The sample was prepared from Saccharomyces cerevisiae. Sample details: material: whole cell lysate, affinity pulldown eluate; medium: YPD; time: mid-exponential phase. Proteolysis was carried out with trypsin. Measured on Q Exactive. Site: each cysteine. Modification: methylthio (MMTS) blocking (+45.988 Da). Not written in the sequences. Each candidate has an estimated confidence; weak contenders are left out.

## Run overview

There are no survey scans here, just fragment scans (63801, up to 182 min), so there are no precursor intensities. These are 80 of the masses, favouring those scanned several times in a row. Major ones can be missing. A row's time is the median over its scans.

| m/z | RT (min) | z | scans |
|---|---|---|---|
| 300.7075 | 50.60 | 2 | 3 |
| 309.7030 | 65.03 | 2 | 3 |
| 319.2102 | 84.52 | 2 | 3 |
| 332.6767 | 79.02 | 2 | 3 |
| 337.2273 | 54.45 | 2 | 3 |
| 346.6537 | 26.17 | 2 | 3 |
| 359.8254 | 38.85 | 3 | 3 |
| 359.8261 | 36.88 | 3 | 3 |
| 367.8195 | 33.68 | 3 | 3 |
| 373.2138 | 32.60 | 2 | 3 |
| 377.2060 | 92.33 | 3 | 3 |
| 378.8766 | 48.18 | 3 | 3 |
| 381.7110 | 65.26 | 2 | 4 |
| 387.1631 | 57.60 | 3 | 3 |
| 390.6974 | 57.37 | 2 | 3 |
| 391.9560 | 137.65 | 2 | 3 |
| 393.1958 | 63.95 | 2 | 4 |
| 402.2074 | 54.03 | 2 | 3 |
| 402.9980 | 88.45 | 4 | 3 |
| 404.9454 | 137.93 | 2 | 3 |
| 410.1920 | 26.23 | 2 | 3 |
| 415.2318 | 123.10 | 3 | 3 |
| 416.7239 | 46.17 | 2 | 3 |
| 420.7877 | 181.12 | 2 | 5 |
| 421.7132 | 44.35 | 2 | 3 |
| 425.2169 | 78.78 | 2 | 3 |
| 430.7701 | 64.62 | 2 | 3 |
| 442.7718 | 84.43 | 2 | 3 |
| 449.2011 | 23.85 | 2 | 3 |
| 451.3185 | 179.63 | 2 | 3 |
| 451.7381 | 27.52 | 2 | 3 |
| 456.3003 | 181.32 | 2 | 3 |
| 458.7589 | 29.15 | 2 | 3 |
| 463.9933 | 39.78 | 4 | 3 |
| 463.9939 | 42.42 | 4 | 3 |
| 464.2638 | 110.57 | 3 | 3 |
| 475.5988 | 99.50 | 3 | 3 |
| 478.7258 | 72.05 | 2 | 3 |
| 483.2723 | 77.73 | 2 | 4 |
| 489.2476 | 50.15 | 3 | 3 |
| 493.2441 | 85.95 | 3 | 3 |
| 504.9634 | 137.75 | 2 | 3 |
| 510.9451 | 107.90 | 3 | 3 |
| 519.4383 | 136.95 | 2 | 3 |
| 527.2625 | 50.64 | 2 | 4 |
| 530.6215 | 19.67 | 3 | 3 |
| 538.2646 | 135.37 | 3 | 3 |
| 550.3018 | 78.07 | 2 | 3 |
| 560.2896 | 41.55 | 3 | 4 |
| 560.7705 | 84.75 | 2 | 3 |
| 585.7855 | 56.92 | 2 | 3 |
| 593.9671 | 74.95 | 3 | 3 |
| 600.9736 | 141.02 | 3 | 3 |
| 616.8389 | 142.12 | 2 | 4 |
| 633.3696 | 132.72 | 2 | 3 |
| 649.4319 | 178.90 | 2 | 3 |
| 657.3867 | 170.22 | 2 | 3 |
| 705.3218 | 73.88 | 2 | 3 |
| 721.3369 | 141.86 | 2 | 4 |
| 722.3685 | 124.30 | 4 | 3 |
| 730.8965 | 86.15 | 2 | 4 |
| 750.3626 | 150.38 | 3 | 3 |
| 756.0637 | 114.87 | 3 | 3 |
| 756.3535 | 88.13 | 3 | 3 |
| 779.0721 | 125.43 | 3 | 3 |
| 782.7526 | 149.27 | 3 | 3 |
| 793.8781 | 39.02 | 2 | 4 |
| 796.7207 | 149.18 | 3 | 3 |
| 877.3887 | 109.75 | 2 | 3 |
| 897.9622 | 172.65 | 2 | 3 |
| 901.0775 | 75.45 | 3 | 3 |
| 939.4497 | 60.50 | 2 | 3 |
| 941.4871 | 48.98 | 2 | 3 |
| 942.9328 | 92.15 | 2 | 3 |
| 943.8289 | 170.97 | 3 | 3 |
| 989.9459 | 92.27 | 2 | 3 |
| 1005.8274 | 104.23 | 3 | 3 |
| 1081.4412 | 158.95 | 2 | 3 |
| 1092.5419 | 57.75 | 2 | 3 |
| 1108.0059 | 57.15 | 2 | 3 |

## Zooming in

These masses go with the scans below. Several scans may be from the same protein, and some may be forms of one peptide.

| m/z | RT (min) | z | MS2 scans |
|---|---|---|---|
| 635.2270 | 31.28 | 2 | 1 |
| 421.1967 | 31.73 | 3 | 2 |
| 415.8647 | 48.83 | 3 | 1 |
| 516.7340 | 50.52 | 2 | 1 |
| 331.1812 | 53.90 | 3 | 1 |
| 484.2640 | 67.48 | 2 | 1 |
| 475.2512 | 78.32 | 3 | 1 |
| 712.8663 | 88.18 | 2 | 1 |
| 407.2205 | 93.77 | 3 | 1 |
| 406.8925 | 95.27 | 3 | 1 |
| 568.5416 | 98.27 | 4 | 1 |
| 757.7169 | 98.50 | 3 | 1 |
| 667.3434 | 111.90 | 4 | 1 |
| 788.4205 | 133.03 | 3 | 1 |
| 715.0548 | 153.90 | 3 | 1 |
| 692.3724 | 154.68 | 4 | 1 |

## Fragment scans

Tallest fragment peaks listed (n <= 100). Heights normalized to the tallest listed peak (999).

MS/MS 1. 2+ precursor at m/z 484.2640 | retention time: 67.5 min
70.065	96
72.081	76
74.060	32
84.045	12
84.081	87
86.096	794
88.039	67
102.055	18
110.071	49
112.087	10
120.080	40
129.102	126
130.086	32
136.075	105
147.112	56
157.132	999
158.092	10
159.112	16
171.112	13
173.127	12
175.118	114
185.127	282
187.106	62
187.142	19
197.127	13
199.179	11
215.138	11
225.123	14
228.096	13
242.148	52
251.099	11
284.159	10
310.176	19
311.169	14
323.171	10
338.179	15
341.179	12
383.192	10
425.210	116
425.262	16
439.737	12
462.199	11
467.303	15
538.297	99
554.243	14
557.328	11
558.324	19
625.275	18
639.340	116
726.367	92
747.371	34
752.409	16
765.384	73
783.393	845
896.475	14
Peptide candidates: {"ALGSTLSYR": "confident, 99%"}
Protein: Glutamate synthase [NADH] (GLT1, Q12680)
Peak annotations:
m/z 157.132: a2
m/z 783.393: y7
m/z 86.096: immonium L/I
m/z 185.127: b2
m/z 639.340: y5
m/z 425.210: y3
m/z 175.118: y1
m/z 136.075: immonium Y
m/z 538.297: y4
m/z 726.367: y6
m/z 765.384: y7-H2O
m/z 242.148: b3
m/z 74.060: immonium T
m/z 187.142: int(TL-CO)
m/z 338.179: y2
m/z 896.475: y8
m/z 311.169: b4-H2O
m/z 197.127: int(TL-H2O)
m/z 171.112: int(LG)
m/z 439.737: y8-H2O^2
m/z 215.138: int(TL)
m/z 251.099: int(SY)
m/z 383.192: y7-H2O^2
m/z 158.092: y1-NH3
m/z 112.087: immonium R-NH3

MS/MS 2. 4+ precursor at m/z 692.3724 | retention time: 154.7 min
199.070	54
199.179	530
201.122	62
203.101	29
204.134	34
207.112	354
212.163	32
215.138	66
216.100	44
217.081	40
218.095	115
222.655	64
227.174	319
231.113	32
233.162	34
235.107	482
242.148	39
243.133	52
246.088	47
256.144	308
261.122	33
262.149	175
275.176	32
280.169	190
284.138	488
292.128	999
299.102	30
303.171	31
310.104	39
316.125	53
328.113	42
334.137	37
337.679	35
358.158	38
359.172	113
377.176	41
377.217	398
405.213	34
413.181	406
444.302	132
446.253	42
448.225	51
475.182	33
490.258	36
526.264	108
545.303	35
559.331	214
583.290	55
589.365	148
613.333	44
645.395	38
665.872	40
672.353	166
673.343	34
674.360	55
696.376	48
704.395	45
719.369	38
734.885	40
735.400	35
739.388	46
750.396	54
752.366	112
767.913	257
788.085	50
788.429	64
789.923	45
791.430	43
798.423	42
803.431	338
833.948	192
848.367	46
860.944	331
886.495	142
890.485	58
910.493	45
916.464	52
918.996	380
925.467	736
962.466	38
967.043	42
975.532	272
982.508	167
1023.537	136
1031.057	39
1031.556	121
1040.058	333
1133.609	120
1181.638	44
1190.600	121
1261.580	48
Peptide candidates: {"YAGLPWELGLAETHQTLVLN(deam)DLRR": "confident, 98%"}
Protein: Glutamate synthase [NADH] (GLT1, Q12680)
Peak annotations:
m/z 292.128: b3
m/z 235.107: b2
m/z 413.181: int(PWE)
m/z 377.217: a4
m/z 918.996: y16^2
m/z 207.112: a2
m/z 1040.058: y18^2
m/z 975.532: y17^2
m/z 559.331: y4
m/z 833.948: y14^2
m/z 280.169: y4^2
m/z 886.495: y7
m/z 444.302: y3
m/z 1031.556: y18-NH3^2
m/z 526.264: int(LPWE)
m/z 222.655: y3^2
m/z 890.485: y15^2
m/z 674.360: y5
m/z 788.085: y20^3
m/z 910.493: y16-NH3^2
m/z 789.923: y13-NH3^2
m/z 1181.638: y20^2
m/z 798.423: y13^2
m/z 242.148: int(AGL)
m/z 1031.057: y18-H2O^2
m/z 337.679: y5^2
m/z 405.213: b4

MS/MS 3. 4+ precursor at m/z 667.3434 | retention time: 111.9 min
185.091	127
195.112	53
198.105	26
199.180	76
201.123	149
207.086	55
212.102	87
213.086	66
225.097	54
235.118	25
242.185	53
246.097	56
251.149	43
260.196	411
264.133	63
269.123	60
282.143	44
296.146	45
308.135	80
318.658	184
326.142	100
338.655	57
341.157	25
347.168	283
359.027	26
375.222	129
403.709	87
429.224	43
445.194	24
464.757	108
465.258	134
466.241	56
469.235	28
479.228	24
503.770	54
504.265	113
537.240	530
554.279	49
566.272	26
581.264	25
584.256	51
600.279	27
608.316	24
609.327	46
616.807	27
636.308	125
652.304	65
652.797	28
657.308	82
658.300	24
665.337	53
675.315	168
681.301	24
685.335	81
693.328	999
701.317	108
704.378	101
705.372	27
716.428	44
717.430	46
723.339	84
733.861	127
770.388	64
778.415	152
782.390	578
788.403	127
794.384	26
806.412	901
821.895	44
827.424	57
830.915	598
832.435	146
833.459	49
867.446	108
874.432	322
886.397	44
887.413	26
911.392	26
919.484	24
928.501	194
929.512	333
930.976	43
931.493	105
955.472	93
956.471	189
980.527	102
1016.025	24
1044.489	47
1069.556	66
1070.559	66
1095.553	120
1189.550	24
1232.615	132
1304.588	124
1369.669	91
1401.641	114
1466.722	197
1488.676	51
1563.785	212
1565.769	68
Peptide candidates: {"HSTPNVGLISPPPHHDIYSIEDLK": "confident, 99%"}
Protein: Glutamate synthase [NADH] (GLT1, Q12680)
Peak annotations:
m/z 693.328: b7
m/z 806.412: b8
m/z 830.915: y14^2
m/z 782.390: y13^2
m/z 537.240: b5
m/z 260.196: y2
m/z 874.432: y15^2
m/z 347.168: b7^2
m/z 1563.785: y13
m/z 1466.722: y12
m/z 318.658: b6^2
m/z 675.315: b7-H2O
m/z 778.415: a8
m/z 201.123: int(IS)
m/z 1232.615: y10
m/z 375.222: y3
m/z 733.861: y12^2
m/z 185.091: int(SP)
m/z 788.403: b8-H2O
m/z 636.308: b6
m/z 1095.553: y9
m/z 504.265: y4
m/z 867.446: y7
m/z 980.527: y8
m/z 704.378: y6
m/z 326.142: b3
m/z 1369.669: y11
m/z 403.709: b8^2
m/z 212.102: b4^2
m/z 685.335: y11^2
m/z 308.135: b3-H2O
m/z 264.133: int(SPP-H2O)
m/z 269.123: b5^2
m/z 338.655: b7-NH3^2
m/z 207.086: b2-H2O
m/z 503.770: b10^2
m/z 225.097: b2
m/z 195.112: int(PP)
m/z 665.337: a7
m/z 242.185: y2-H2O
m/z 584.256: int(PPHHD)
m/z 554.279: y14^3
m/z 282.143: int(SPP)
m/z 930.976: y16^2
m/z 429.224: int(PPPH)
m/z 616.807: y10^2
m/z 235.118: int(PH)
m/z 1016.025: y18^2
m/z 608.316: a6
m/z 445.194: int(SIED)

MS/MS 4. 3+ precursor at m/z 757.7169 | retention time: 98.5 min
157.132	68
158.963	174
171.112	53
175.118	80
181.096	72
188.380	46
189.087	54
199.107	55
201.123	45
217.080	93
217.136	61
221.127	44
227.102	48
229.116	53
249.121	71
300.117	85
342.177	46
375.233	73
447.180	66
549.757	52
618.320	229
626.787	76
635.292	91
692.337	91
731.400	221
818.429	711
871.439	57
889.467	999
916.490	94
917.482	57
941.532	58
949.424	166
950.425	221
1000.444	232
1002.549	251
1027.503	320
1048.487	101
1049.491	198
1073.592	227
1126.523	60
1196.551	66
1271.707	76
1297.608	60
Peptide candidates: {"DGGYKHVNEPTAIASLQDTVR": "probable, 90%"}
Protein: Glutamate synthase [NADH] (GLT1, Q12680)
Peak annotations:
m/z 889.467: y8
m/z 818.429: y7
m/z 1002.549: y9
m/z 1000.444: b9
m/z 618.320: y5
m/z 1073.592: y10
m/z 731.400: y6
m/z 217.080: int(DT)
m/z 635.292: b12^2
m/z 175.118: y1
m/z 626.787: b12-NH3^2
m/z 1271.707: y12
m/z 375.233: y3
m/z 181.096: int(PT-H2O)
m/z 199.107: int(PT)
m/z 189.087: int(DT-CO)
m/z 171.112: int(PT-CO)
m/z 227.102: int(EP)
m/z 201.123: int(SL)

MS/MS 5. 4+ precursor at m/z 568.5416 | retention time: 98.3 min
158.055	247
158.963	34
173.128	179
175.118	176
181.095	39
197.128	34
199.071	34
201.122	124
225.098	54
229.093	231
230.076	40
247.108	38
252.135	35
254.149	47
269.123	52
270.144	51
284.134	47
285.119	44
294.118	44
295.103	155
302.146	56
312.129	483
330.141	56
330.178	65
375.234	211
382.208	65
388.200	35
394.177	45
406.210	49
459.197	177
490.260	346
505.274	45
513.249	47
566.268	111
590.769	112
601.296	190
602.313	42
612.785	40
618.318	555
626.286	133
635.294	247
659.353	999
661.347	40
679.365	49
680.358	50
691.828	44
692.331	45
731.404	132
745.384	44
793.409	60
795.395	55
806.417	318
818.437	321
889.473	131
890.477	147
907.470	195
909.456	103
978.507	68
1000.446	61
Same neutral mass as scan 4, at another charge and at about the same time. The peaks in common include that scan's b9, b12^2, y1, y3, y5, y6, y7 and y8.
Peptide candidates: {"DGGYKHVNEPTAIASLQDTVR": "confident, 99%"}
Protein: Glutamate synthase [NADH] (GLT1, Q12680)
Peak annotations:
m/z 618.318: y5
m/z 490.260: y4
m/z 818.437: y7
m/z 635.294: b12^2
m/z 375.234: y3
m/z 601.296: y5-NH3
m/z 175.118: y1
m/z 890.477: y8 isotope
m/z 626.286: b12-H2O^2
m/z 731.404: y6
m/z 889.473: y8
m/z 590.769: b11-H2O^2
m/z 1000.446: b9
m/z 270.144: int(PTA)
m/z 406.210: int(GGYK)
m/z 230.076: b3
m/z 252.135: int(PTA-H2O)

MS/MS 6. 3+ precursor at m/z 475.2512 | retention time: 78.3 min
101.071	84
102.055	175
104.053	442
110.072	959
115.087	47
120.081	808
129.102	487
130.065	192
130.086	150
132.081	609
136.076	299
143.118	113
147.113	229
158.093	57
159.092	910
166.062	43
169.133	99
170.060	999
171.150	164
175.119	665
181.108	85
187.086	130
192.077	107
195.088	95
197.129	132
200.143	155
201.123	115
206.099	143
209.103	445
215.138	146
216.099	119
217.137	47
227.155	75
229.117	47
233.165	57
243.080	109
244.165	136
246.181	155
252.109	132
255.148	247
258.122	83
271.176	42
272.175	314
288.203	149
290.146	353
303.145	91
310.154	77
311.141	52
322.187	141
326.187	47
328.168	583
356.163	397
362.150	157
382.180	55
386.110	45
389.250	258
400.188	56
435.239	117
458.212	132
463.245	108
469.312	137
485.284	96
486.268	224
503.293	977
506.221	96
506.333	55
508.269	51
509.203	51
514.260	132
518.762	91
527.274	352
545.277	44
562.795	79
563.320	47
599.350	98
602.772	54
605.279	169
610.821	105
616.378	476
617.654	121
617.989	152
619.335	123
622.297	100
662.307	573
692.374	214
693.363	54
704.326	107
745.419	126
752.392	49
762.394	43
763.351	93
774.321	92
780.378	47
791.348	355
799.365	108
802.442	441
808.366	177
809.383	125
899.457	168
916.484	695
Peptide candidates: {"WLAHNGEINTLR": "confident, 99%"}
Protein: Glutamate synthase [NADH] (GLT1, Q12680)
Peak annotations:
m/z 503.293: y4
m/z 110.072: immonium H
m/z 159.092: immonium W
m/z 916.484: y8
m/z 175.119: y1
m/z 662.307: b6-NH3
m/z 616.378: y5
m/z 209.103: int(AH)
m/z 802.442: y7
m/z 791.348: b7-NH3
m/z 527.274: y9^2
m/z 272.175: a2
m/z 389.250: y3
m/z 486.268: y4-NH3
m/z 808.366: b7
m/z 102.055: immonium E
m/z 605.279: b5-NH3
m/z 899.457: y8-NH3
m/z 288.203: y2
m/z 215.138: int(TL)
m/z 322.187: int(LAH)
m/z 252.109: int(HN)
m/z 197.129: int(TL-H2O)
m/z 745.419: y6
m/z 619.335: y11^2
m/z 216.099: int(NT)
m/z 610.821: y11-NH3^2
m/z 599.350: y5-NH3
m/z 485.284: y4-H2O
m/z 518.762: y9-NH3^2
m/z 303.145: b5-NH3^2
m/z 181.108: int(AH-CO)
m/z 562.795: y10^2
m/z 158.093: y1-NH3
m/z 508.269: b4
m/z 780.378: a7
m/z 271.176: y2-NH3

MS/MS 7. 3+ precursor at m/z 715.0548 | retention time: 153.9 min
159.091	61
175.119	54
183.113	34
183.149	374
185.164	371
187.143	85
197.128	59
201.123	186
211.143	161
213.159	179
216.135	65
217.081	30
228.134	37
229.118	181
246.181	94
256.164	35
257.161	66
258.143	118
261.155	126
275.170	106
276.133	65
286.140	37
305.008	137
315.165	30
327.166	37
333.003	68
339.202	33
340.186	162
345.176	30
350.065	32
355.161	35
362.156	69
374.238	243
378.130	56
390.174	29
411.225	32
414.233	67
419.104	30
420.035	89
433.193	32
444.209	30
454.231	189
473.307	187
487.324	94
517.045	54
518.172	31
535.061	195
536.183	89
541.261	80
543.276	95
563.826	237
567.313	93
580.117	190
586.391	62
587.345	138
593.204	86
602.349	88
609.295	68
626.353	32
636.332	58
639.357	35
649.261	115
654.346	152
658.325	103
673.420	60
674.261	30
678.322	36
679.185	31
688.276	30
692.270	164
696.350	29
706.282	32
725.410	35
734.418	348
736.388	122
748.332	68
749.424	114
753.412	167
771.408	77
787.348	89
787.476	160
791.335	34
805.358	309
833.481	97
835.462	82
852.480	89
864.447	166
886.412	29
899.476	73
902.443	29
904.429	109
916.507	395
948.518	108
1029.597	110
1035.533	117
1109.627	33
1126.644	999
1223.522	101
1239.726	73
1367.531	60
Peptide candidates: {"VICASEVGVIPIENSLVVQK": "confident, 99%"}
Protein: Glutamate synthase [NADH] (GLT1, Q12680)
Peak annotations:
m/z 1126.644: y10
m/z 916.507: y8
m/z 185.164: a2
m/z 805.358: b8
m/z 374.238: y3
m/z 563.826: y10^2
m/z 454.231: int(PIEN)
m/z 473.307: y4
m/z 213.159: b2
m/z 340.186: int(PIE)
m/z 654.346: int(PIENSL)
m/z 258.143: y2-NH3
m/z 649.261: b6
m/z 1029.597: y9
m/z 904.429: b9
m/z 275.170: y2
m/z 787.348: b8-H2O
m/z 541.261: int(PIENS)
m/z 899.476: y8-NH3
m/z 1239.726: y11
m/z 362.156: b3
m/z 748.332: b7
m/z 414.233: int(NSLV)
m/z 257.161: y2-H2O
m/z 586.391: y5
m/z 673.420: y6
m/z 286.140: int(EVG)
m/z 256.164: int(VGV)
m/z 1109.627: y10-NH3
m/z 433.193: b4
m/z 444.209: int(IENS)
m/z 315.165: int(NSL)
m/z 886.412: b9-H2O

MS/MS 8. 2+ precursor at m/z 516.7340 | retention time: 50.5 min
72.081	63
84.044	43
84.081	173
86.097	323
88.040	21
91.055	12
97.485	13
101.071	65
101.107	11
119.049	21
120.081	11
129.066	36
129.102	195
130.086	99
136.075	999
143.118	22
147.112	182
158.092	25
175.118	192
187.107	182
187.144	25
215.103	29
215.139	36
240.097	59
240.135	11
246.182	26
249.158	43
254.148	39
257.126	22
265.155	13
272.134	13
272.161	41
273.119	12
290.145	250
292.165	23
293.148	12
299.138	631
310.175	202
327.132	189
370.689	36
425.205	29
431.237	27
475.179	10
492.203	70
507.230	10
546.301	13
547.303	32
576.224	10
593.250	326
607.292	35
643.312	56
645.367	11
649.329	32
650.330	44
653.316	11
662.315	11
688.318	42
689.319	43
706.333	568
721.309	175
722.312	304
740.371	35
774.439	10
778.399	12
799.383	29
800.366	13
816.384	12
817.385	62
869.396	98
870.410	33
Peptide candidates: {"YYITSDDR": "confident, 99%"}
Protein: Glutamate synthase [NADH] (GLT1, Q12680)
Peak annotations:
m/z 136.075: immonium Y
m/z 299.138: a2
m/z 706.333: y6
m/z 593.250: y5
m/z 86.097: immonium L/I
m/z 290.145: y2
m/z 175.118: y1
m/z 327.132: b2
m/z 869.396: y7
m/z 492.203: y4
m/z 688.318: y6-H2O
m/z 215.139: int(IT)
m/z 158.092: y1-NH3
m/z 187.144: int(IT-CO)
m/z 88.040: immonium D
m/z 272.134: y2-H2O
m/z 273.119: y2-NH3
m/z 475.179: y4-NH3
m/z 576.224: y5-NH3

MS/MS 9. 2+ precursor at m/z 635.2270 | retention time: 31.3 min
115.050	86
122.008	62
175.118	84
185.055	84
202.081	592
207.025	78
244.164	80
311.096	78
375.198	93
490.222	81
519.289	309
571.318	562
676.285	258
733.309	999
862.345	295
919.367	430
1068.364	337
Peptide candidates: {"SNCGEGGEDAER": "confident, 99%"}
Protein: Glutamate synthase [NADH] (GLT1, Q12680)
Peak annotations:
m/z 733.309: y7
m/z 202.081: b2
m/z 919.367: y9
m/z 1068.364: y10
m/z 862.345: y8
m/z 676.285: y6
m/z 375.198: y3
m/z 115.050: int(GG)
m/z 175.118: y1
m/z 185.055: b2-NH3
m/z 490.222: y4
m/z 207.025: int(CG)

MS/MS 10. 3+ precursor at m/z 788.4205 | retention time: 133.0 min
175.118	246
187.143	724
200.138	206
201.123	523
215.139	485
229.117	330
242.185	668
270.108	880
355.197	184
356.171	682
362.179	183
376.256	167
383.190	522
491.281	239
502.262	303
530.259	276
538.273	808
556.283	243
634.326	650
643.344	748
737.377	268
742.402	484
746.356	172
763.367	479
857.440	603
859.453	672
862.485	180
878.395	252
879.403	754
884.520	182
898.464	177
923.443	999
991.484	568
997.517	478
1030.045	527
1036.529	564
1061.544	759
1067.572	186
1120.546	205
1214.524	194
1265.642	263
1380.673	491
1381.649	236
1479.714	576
Peptide candidates: {"LKPGDLFLVDTQLGEM(ox)VDTKK": "probable, 90%"}
Protein: Glutamate synthase [NADH] (GLT1, Q12680)
Peak annotations:
m/z 923.443: y8
m/z 270.108: int(PGD)
m/z 1061.544: y19^2
m/z 643.344: int(PGDLFL)
m/z 859.453: y8-CH4SO
m/z 242.185: b2
m/z 1479.714: y13
m/z 1036.529: y9
m/z 383.190: int(PGDL)
m/z 1380.673: y12
m/z 530.259: int(PGDLF)
m/z 737.377: y6
m/z 1265.642: y11
m/z 491.281: y4
m/z 884.520: b8
m/z 376.256: y3

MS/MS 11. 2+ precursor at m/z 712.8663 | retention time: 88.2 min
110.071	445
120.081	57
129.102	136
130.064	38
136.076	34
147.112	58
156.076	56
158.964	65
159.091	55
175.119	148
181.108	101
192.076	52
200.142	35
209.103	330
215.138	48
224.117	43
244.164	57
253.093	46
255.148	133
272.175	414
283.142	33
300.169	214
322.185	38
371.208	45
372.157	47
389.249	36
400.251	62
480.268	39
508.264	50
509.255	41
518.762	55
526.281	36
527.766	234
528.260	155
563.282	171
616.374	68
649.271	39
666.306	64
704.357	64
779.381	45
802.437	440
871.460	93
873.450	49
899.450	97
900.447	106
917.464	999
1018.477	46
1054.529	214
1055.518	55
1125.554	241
Relative to scan 6, the neutral mass is about 0.99 Da heavier. Recurring here: that scan's b4, y1, y3, y5 and y7. Moved by the same mass, divided by the ion's charge: that scan's y8 to 917.464, y9^2 to 527.766, y10^2 to 563.282.
Peptide candidates: {"WLAHN(deam)GEINTLR": "confident, 99%"}
Protein: Glutamate synthase [NADH] (GLT1, Q12680)
Peak annotations:
m/z 917.464: y8
m/z 110.071: immonium H
m/z 802.437: y7
m/z 272.175: a2
m/z 209.103: int(AH)
m/z 1125.554: y10
m/z 527.766: y9^2
m/z 300.169: b2
m/z 1054.529: y9
m/z 563.282: y10^2
m/z 175.119: y1
m/z 900.447: y8-NH3
m/z 181.108: int(AH-CO)
m/z 899.450: y8-H2O
m/z 616.374: y5
m/z 704.357: precursor-NH3^2
m/z 518.762: y9-H2O^2
m/z 159.091: immonium W
m/z 508.264: b4
m/z 215.138: int(TL)
m/z 253.093: int(HN(deam))
m/z 1018.477: b9-H2O
m/z 371.208: b3
m/z 480.268: a4
m/z 322.185: int(LAH)
m/z 389.249: y3

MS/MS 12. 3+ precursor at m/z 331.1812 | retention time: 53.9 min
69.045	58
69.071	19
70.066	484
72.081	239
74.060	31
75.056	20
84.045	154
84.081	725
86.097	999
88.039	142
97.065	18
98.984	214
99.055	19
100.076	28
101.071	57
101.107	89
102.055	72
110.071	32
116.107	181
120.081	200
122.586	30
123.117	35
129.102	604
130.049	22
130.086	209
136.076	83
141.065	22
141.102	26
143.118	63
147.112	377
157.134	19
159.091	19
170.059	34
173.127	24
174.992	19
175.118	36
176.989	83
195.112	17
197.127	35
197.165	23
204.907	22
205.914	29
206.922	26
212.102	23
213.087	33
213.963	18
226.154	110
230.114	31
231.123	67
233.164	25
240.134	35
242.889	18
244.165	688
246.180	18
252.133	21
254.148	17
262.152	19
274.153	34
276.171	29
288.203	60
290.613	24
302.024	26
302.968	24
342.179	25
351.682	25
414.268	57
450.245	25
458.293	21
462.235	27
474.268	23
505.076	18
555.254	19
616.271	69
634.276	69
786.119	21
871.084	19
Peptide candidates: {"KFGEDGLPK selected as M+1": "confident, 98%"}
Protein: Glutamate synthase [NADH] (GLT1, Q12680)
Peak annotations:
m/z 86.097: immonium L/I
m/z 84.081: immonium K-NH3
m/z 244.165: y2
m/z 129.102: y1-H2O
m/z 70.066: immonium P
m/z 147.112: y1
m/z 130.086: y1-NH3
m/z 120.081: immonium F
m/z 84.045: immonium E-H2O
m/z 88.039: immonium D
m/z 226.154: y2-H2O
m/z 101.107: a1
m/z 102.055: immonium E
m/z 616.271: b6-H2O
m/z 634.276: b6
m/z 414.268: y4
m/z 74.060: y1^2
m/z 122.586: y2^2
m/z 276.171: b2
m/z 462.235: b4

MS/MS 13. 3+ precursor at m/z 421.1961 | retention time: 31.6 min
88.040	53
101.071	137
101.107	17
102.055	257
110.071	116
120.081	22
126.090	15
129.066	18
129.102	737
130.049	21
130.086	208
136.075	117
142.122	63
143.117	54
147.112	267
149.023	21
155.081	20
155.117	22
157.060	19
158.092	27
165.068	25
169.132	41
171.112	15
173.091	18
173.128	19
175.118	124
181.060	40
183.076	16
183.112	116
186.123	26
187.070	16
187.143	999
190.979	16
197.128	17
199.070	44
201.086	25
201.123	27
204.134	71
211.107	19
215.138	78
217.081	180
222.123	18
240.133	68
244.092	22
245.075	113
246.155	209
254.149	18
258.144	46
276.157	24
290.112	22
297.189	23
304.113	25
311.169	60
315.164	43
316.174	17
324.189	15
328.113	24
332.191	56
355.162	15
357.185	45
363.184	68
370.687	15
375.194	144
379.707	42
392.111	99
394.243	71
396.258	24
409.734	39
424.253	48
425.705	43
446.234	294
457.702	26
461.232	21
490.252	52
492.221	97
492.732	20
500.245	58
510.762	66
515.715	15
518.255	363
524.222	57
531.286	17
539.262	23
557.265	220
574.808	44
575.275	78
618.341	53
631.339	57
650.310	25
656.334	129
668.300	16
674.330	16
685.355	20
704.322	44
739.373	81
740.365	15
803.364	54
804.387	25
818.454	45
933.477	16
Peptide candidates: {"TIDEM(ox)VGHSEK": "confident, 99%"}
Protein: Glutamate synthase [NADH] (GLT1, Q12680)
Peak annotations:
m/z 187.143: a2
m/z 129.102: y1-H2O
m/z 147.112: y1
m/z 102.055: immonium E
m/z 557.265: y5
m/z 130.086: y1-NH3
m/z 656.334: y6
m/z 110.071: immonium H
m/z 392.111: int(DEM(ox))
m/z 492.221: y9-CH4SO^2
m/z 739.373: y7-CH4SO
m/z 215.138: b2
m/z 363.184: y3
m/z 500.245: y4
m/z 524.222: y9^2
m/z 803.364: y7
m/z 88.040: immonium D
m/z 258.144: y2-H2O
m/z 457.702: y8-H2O^2
m/z 276.157: y2
m/z 173.091: y3-H2O^2
m/z 101.107: immonium K
m/z 197.128: b2-H2O
m/z 515.715: y9-NH3^2
Likely interfering peptide: EKALNEEAEAR [z=3] - y1 175.118, y2 246.155, y3 375.194, y4 446.234, y5 575.275, y6 704.322

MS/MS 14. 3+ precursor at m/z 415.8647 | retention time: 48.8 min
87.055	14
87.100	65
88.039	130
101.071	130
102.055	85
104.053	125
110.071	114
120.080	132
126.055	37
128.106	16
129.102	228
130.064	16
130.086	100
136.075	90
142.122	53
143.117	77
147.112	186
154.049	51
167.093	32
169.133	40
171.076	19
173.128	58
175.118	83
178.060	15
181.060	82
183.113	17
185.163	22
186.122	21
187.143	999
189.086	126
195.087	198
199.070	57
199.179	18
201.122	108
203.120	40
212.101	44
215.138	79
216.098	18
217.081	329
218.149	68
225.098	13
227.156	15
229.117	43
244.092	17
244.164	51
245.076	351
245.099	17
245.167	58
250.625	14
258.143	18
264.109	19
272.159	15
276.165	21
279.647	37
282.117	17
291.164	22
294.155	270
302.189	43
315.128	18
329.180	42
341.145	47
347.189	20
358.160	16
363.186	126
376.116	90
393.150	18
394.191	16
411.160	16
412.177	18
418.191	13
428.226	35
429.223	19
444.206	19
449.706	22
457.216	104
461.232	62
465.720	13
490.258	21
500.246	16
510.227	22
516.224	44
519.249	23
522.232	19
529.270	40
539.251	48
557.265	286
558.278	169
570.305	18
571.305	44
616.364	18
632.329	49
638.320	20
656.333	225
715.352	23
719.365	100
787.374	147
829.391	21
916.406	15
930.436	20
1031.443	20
Compared with scan 13, this peptide measures about 15.99 Da lighter. Recurring here: scan 13's b2, y1, y3, y4, y5 and y6. Shifted by that mass, divided by the ion's charge: scan 13's y7 to 787.374, y9^2 to 516.224.
Peptide candidates: {"TIDEMVGHSEK": "confident, 99%"}
Protein: Glutamate synthase [NADH] (GLT1, Q12680)
Peak annotations:
m/z 187.143: a2
m/z 557.265: y5
m/z 129.102: y1-H2O
m/z 656.333: y6
m/z 147.112: y1
m/z 787.374: y7
m/z 88.039: immonium D
m/z 363.186: y3
m/z 104.053: immonium M
m/z 110.071: immonium H
m/z 130.086: y1-NH3
m/z 376.116: int(DEM)
m/z 102.055: immonium E
m/z 215.138: b2
m/z 539.251: y5-H2O
m/z 516.224: y9^2
m/z 449.706: y8-H2O^2
m/z 638.320: y6-H2O
m/z 1031.443: y9
m/z 264.109: int(GHS-H2O)
m/z 258.143: y2-H2O
m/z 282.117: int(GHS)
m/z 500.246: y4
m/z 358.160: int(IDE)
m/z 394.191: y7^2
m/z 411.160: int(GHSE)
m/z 916.406: y8
m/z 250.625: y4^2
Likely interfering peptide: GHVYIDPNEAK [z=3] - b2 195.087, y2 218.149, b3 294.155, y3 347.189, b4 457.216, y4 461.232, b5 570.305

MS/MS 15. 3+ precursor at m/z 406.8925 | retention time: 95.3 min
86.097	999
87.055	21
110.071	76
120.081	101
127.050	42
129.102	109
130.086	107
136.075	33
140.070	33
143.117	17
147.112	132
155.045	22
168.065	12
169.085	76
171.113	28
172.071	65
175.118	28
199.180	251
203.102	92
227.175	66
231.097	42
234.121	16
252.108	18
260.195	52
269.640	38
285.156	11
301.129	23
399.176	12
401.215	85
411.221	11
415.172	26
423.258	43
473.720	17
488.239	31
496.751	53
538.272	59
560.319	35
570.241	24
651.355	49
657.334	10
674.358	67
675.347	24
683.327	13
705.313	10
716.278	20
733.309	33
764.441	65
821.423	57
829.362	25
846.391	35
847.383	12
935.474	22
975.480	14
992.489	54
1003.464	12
Peptide candidates: {"ILGNFNHYLK": "confident, 99%"}
Protein: Glutamate synthase [NADH] (GLT1, Q12680)
Peak annotations:
m/z 86.097: immonium L/I
m/z 199.180: a2
m/z 147.112: y1
m/z 129.102: y1-H2O
m/z 130.086: y1-NH3
m/z 120.081: immonium F
m/z 401.215: precursor-NH3^3
m/z 110.071: immonium H
m/z 674.358: y5
m/z 227.175: b2
m/z 172.071: int(GN)
m/z 821.423: y6
m/z 992.489: y8
m/z 496.751: y8^2
m/z 260.195: y2
m/z 423.258: y3
m/z 560.319: y4
m/z 136.075: immonium Y
m/z 488.239: y8-NH3^2
m/z 171.113: int(LG)
m/z 415.172: int(NHY)
m/z 301.129: int(HY)
m/z 935.474: y7
m/z 87.055: immonium N
m/z 252.108: int(NH)
m/z 143.117: int(LG-CO)
m/z 975.480: y8-NH3
m/z 399.176: int(FNH)
m/z 411.221: y6^2
m/z 285.156: int(LGN)
m/z 657.334: y5-NH3

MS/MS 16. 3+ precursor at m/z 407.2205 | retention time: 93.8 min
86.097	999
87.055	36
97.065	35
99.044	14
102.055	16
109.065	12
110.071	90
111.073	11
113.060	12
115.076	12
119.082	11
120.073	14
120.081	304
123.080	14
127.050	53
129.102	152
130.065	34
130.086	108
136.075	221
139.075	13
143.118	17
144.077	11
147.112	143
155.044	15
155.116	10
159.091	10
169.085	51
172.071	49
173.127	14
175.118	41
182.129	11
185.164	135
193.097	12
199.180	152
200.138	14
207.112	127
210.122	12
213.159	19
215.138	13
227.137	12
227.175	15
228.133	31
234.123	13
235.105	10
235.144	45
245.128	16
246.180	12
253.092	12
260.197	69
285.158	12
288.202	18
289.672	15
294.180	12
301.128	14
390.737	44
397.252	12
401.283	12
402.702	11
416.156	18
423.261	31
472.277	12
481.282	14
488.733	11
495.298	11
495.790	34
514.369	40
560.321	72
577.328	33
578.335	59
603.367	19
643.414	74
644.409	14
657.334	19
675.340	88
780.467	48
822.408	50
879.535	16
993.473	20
Relative to scan 15, this peptide measures about 0.98 Da heavier. Recurring here: scan 15's b2, y1, y2, y3 and y4. Moved by the same mass: scan 15's y5 to 675.340, y6 to 822.408, y8 to 993.473.
Peptide candidates: {"ILGNFN(deam)HYLK": "confident, 99%"}
Protein: Glutamate synthase [NADH] (GLT1, Q12680)
Peak annotations:
m/z 86.097: immonium L/I
m/z 120.081: immonium F
m/z 136.075: immonium Y
m/z 129.102: y1-H2O
m/z 199.180: a2
m/z 147.112: y1
m/z 130.086: y1-NH3
m/z 110.071: immonium H
m/z 675.340: y5
m/z 560.321: y4
m/z 260.197: y2
m/z 822.408: y6
m/z 172.071: int(GN)
m/z 87.055: immonium N
m/z 423.261: y3
m/z 993.473: y8
m/z 416.156: int(N(deam)HY)
m/z 227.175: b2
m/z 301.128: int(HY)
m/z 285.158: int(LGN)
m/z 253.092: int(N(deam)H)
m/z 488.733: y8-NH3^2
m/z 144.077: int(GN-CO)
m/z 111.073: immonium H isotope

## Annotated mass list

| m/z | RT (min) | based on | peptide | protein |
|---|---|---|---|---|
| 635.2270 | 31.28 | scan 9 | SNCGEGGEDAER | GLT1 |
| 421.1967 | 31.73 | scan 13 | TIDEM(ox)VGHSEK | GLT1 |
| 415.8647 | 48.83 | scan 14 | TIDEMVGHSEK | GLT1 |
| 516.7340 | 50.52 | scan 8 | YYITSDDR | GLT1 |
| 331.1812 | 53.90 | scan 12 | KFGEDGLPK selected as M+1 | GLT1 |
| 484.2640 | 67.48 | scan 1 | ALGSTLSYR | GLT1 |
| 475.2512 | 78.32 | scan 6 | WLAHNGEINTLR | GLT1 |
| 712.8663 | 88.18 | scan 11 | WLAHN(deam)GEINTLR | GLT1 |
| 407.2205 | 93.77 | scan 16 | ILGNFN(deam)HYLK | GLT1 |
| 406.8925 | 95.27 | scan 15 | ILGNFNHYLK | GLT1 |
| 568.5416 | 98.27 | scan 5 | DGGYKHVNEPTAIASLQDTVR | GLT1 |
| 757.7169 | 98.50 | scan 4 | DGGYKHVNEPTAIASLQDTVR | GLT1 |
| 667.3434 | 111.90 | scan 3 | HSTPNVGLISPPPHHDIYSIEDLK | GLT1 |
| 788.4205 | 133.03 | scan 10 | LKPGDLFLVDTQLGEM(ox)VDTKK | GLT1 |
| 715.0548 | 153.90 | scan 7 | VICASEVGVIPIENSLVVQK | GLT1 |
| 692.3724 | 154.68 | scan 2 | YAGLPWELGLAETHQTLVLN(deam)DLRR | GLT1 |

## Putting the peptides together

- Scans 1, 2, 3, 4, 5, 6, 7, 8, 9, 10, 11, 12, 13, 14, 15 and 16: 12 peptides of Glutamate synthase [NADH] (GLT1, Q12680). These scans cover residues 287-298, 414-441, 444-464, 864-884, 965-976, 1041-1064, 1123-1146, 1240-1250, 1326-1334, 1338-1346 and 1531-1540 of its 2145 residues.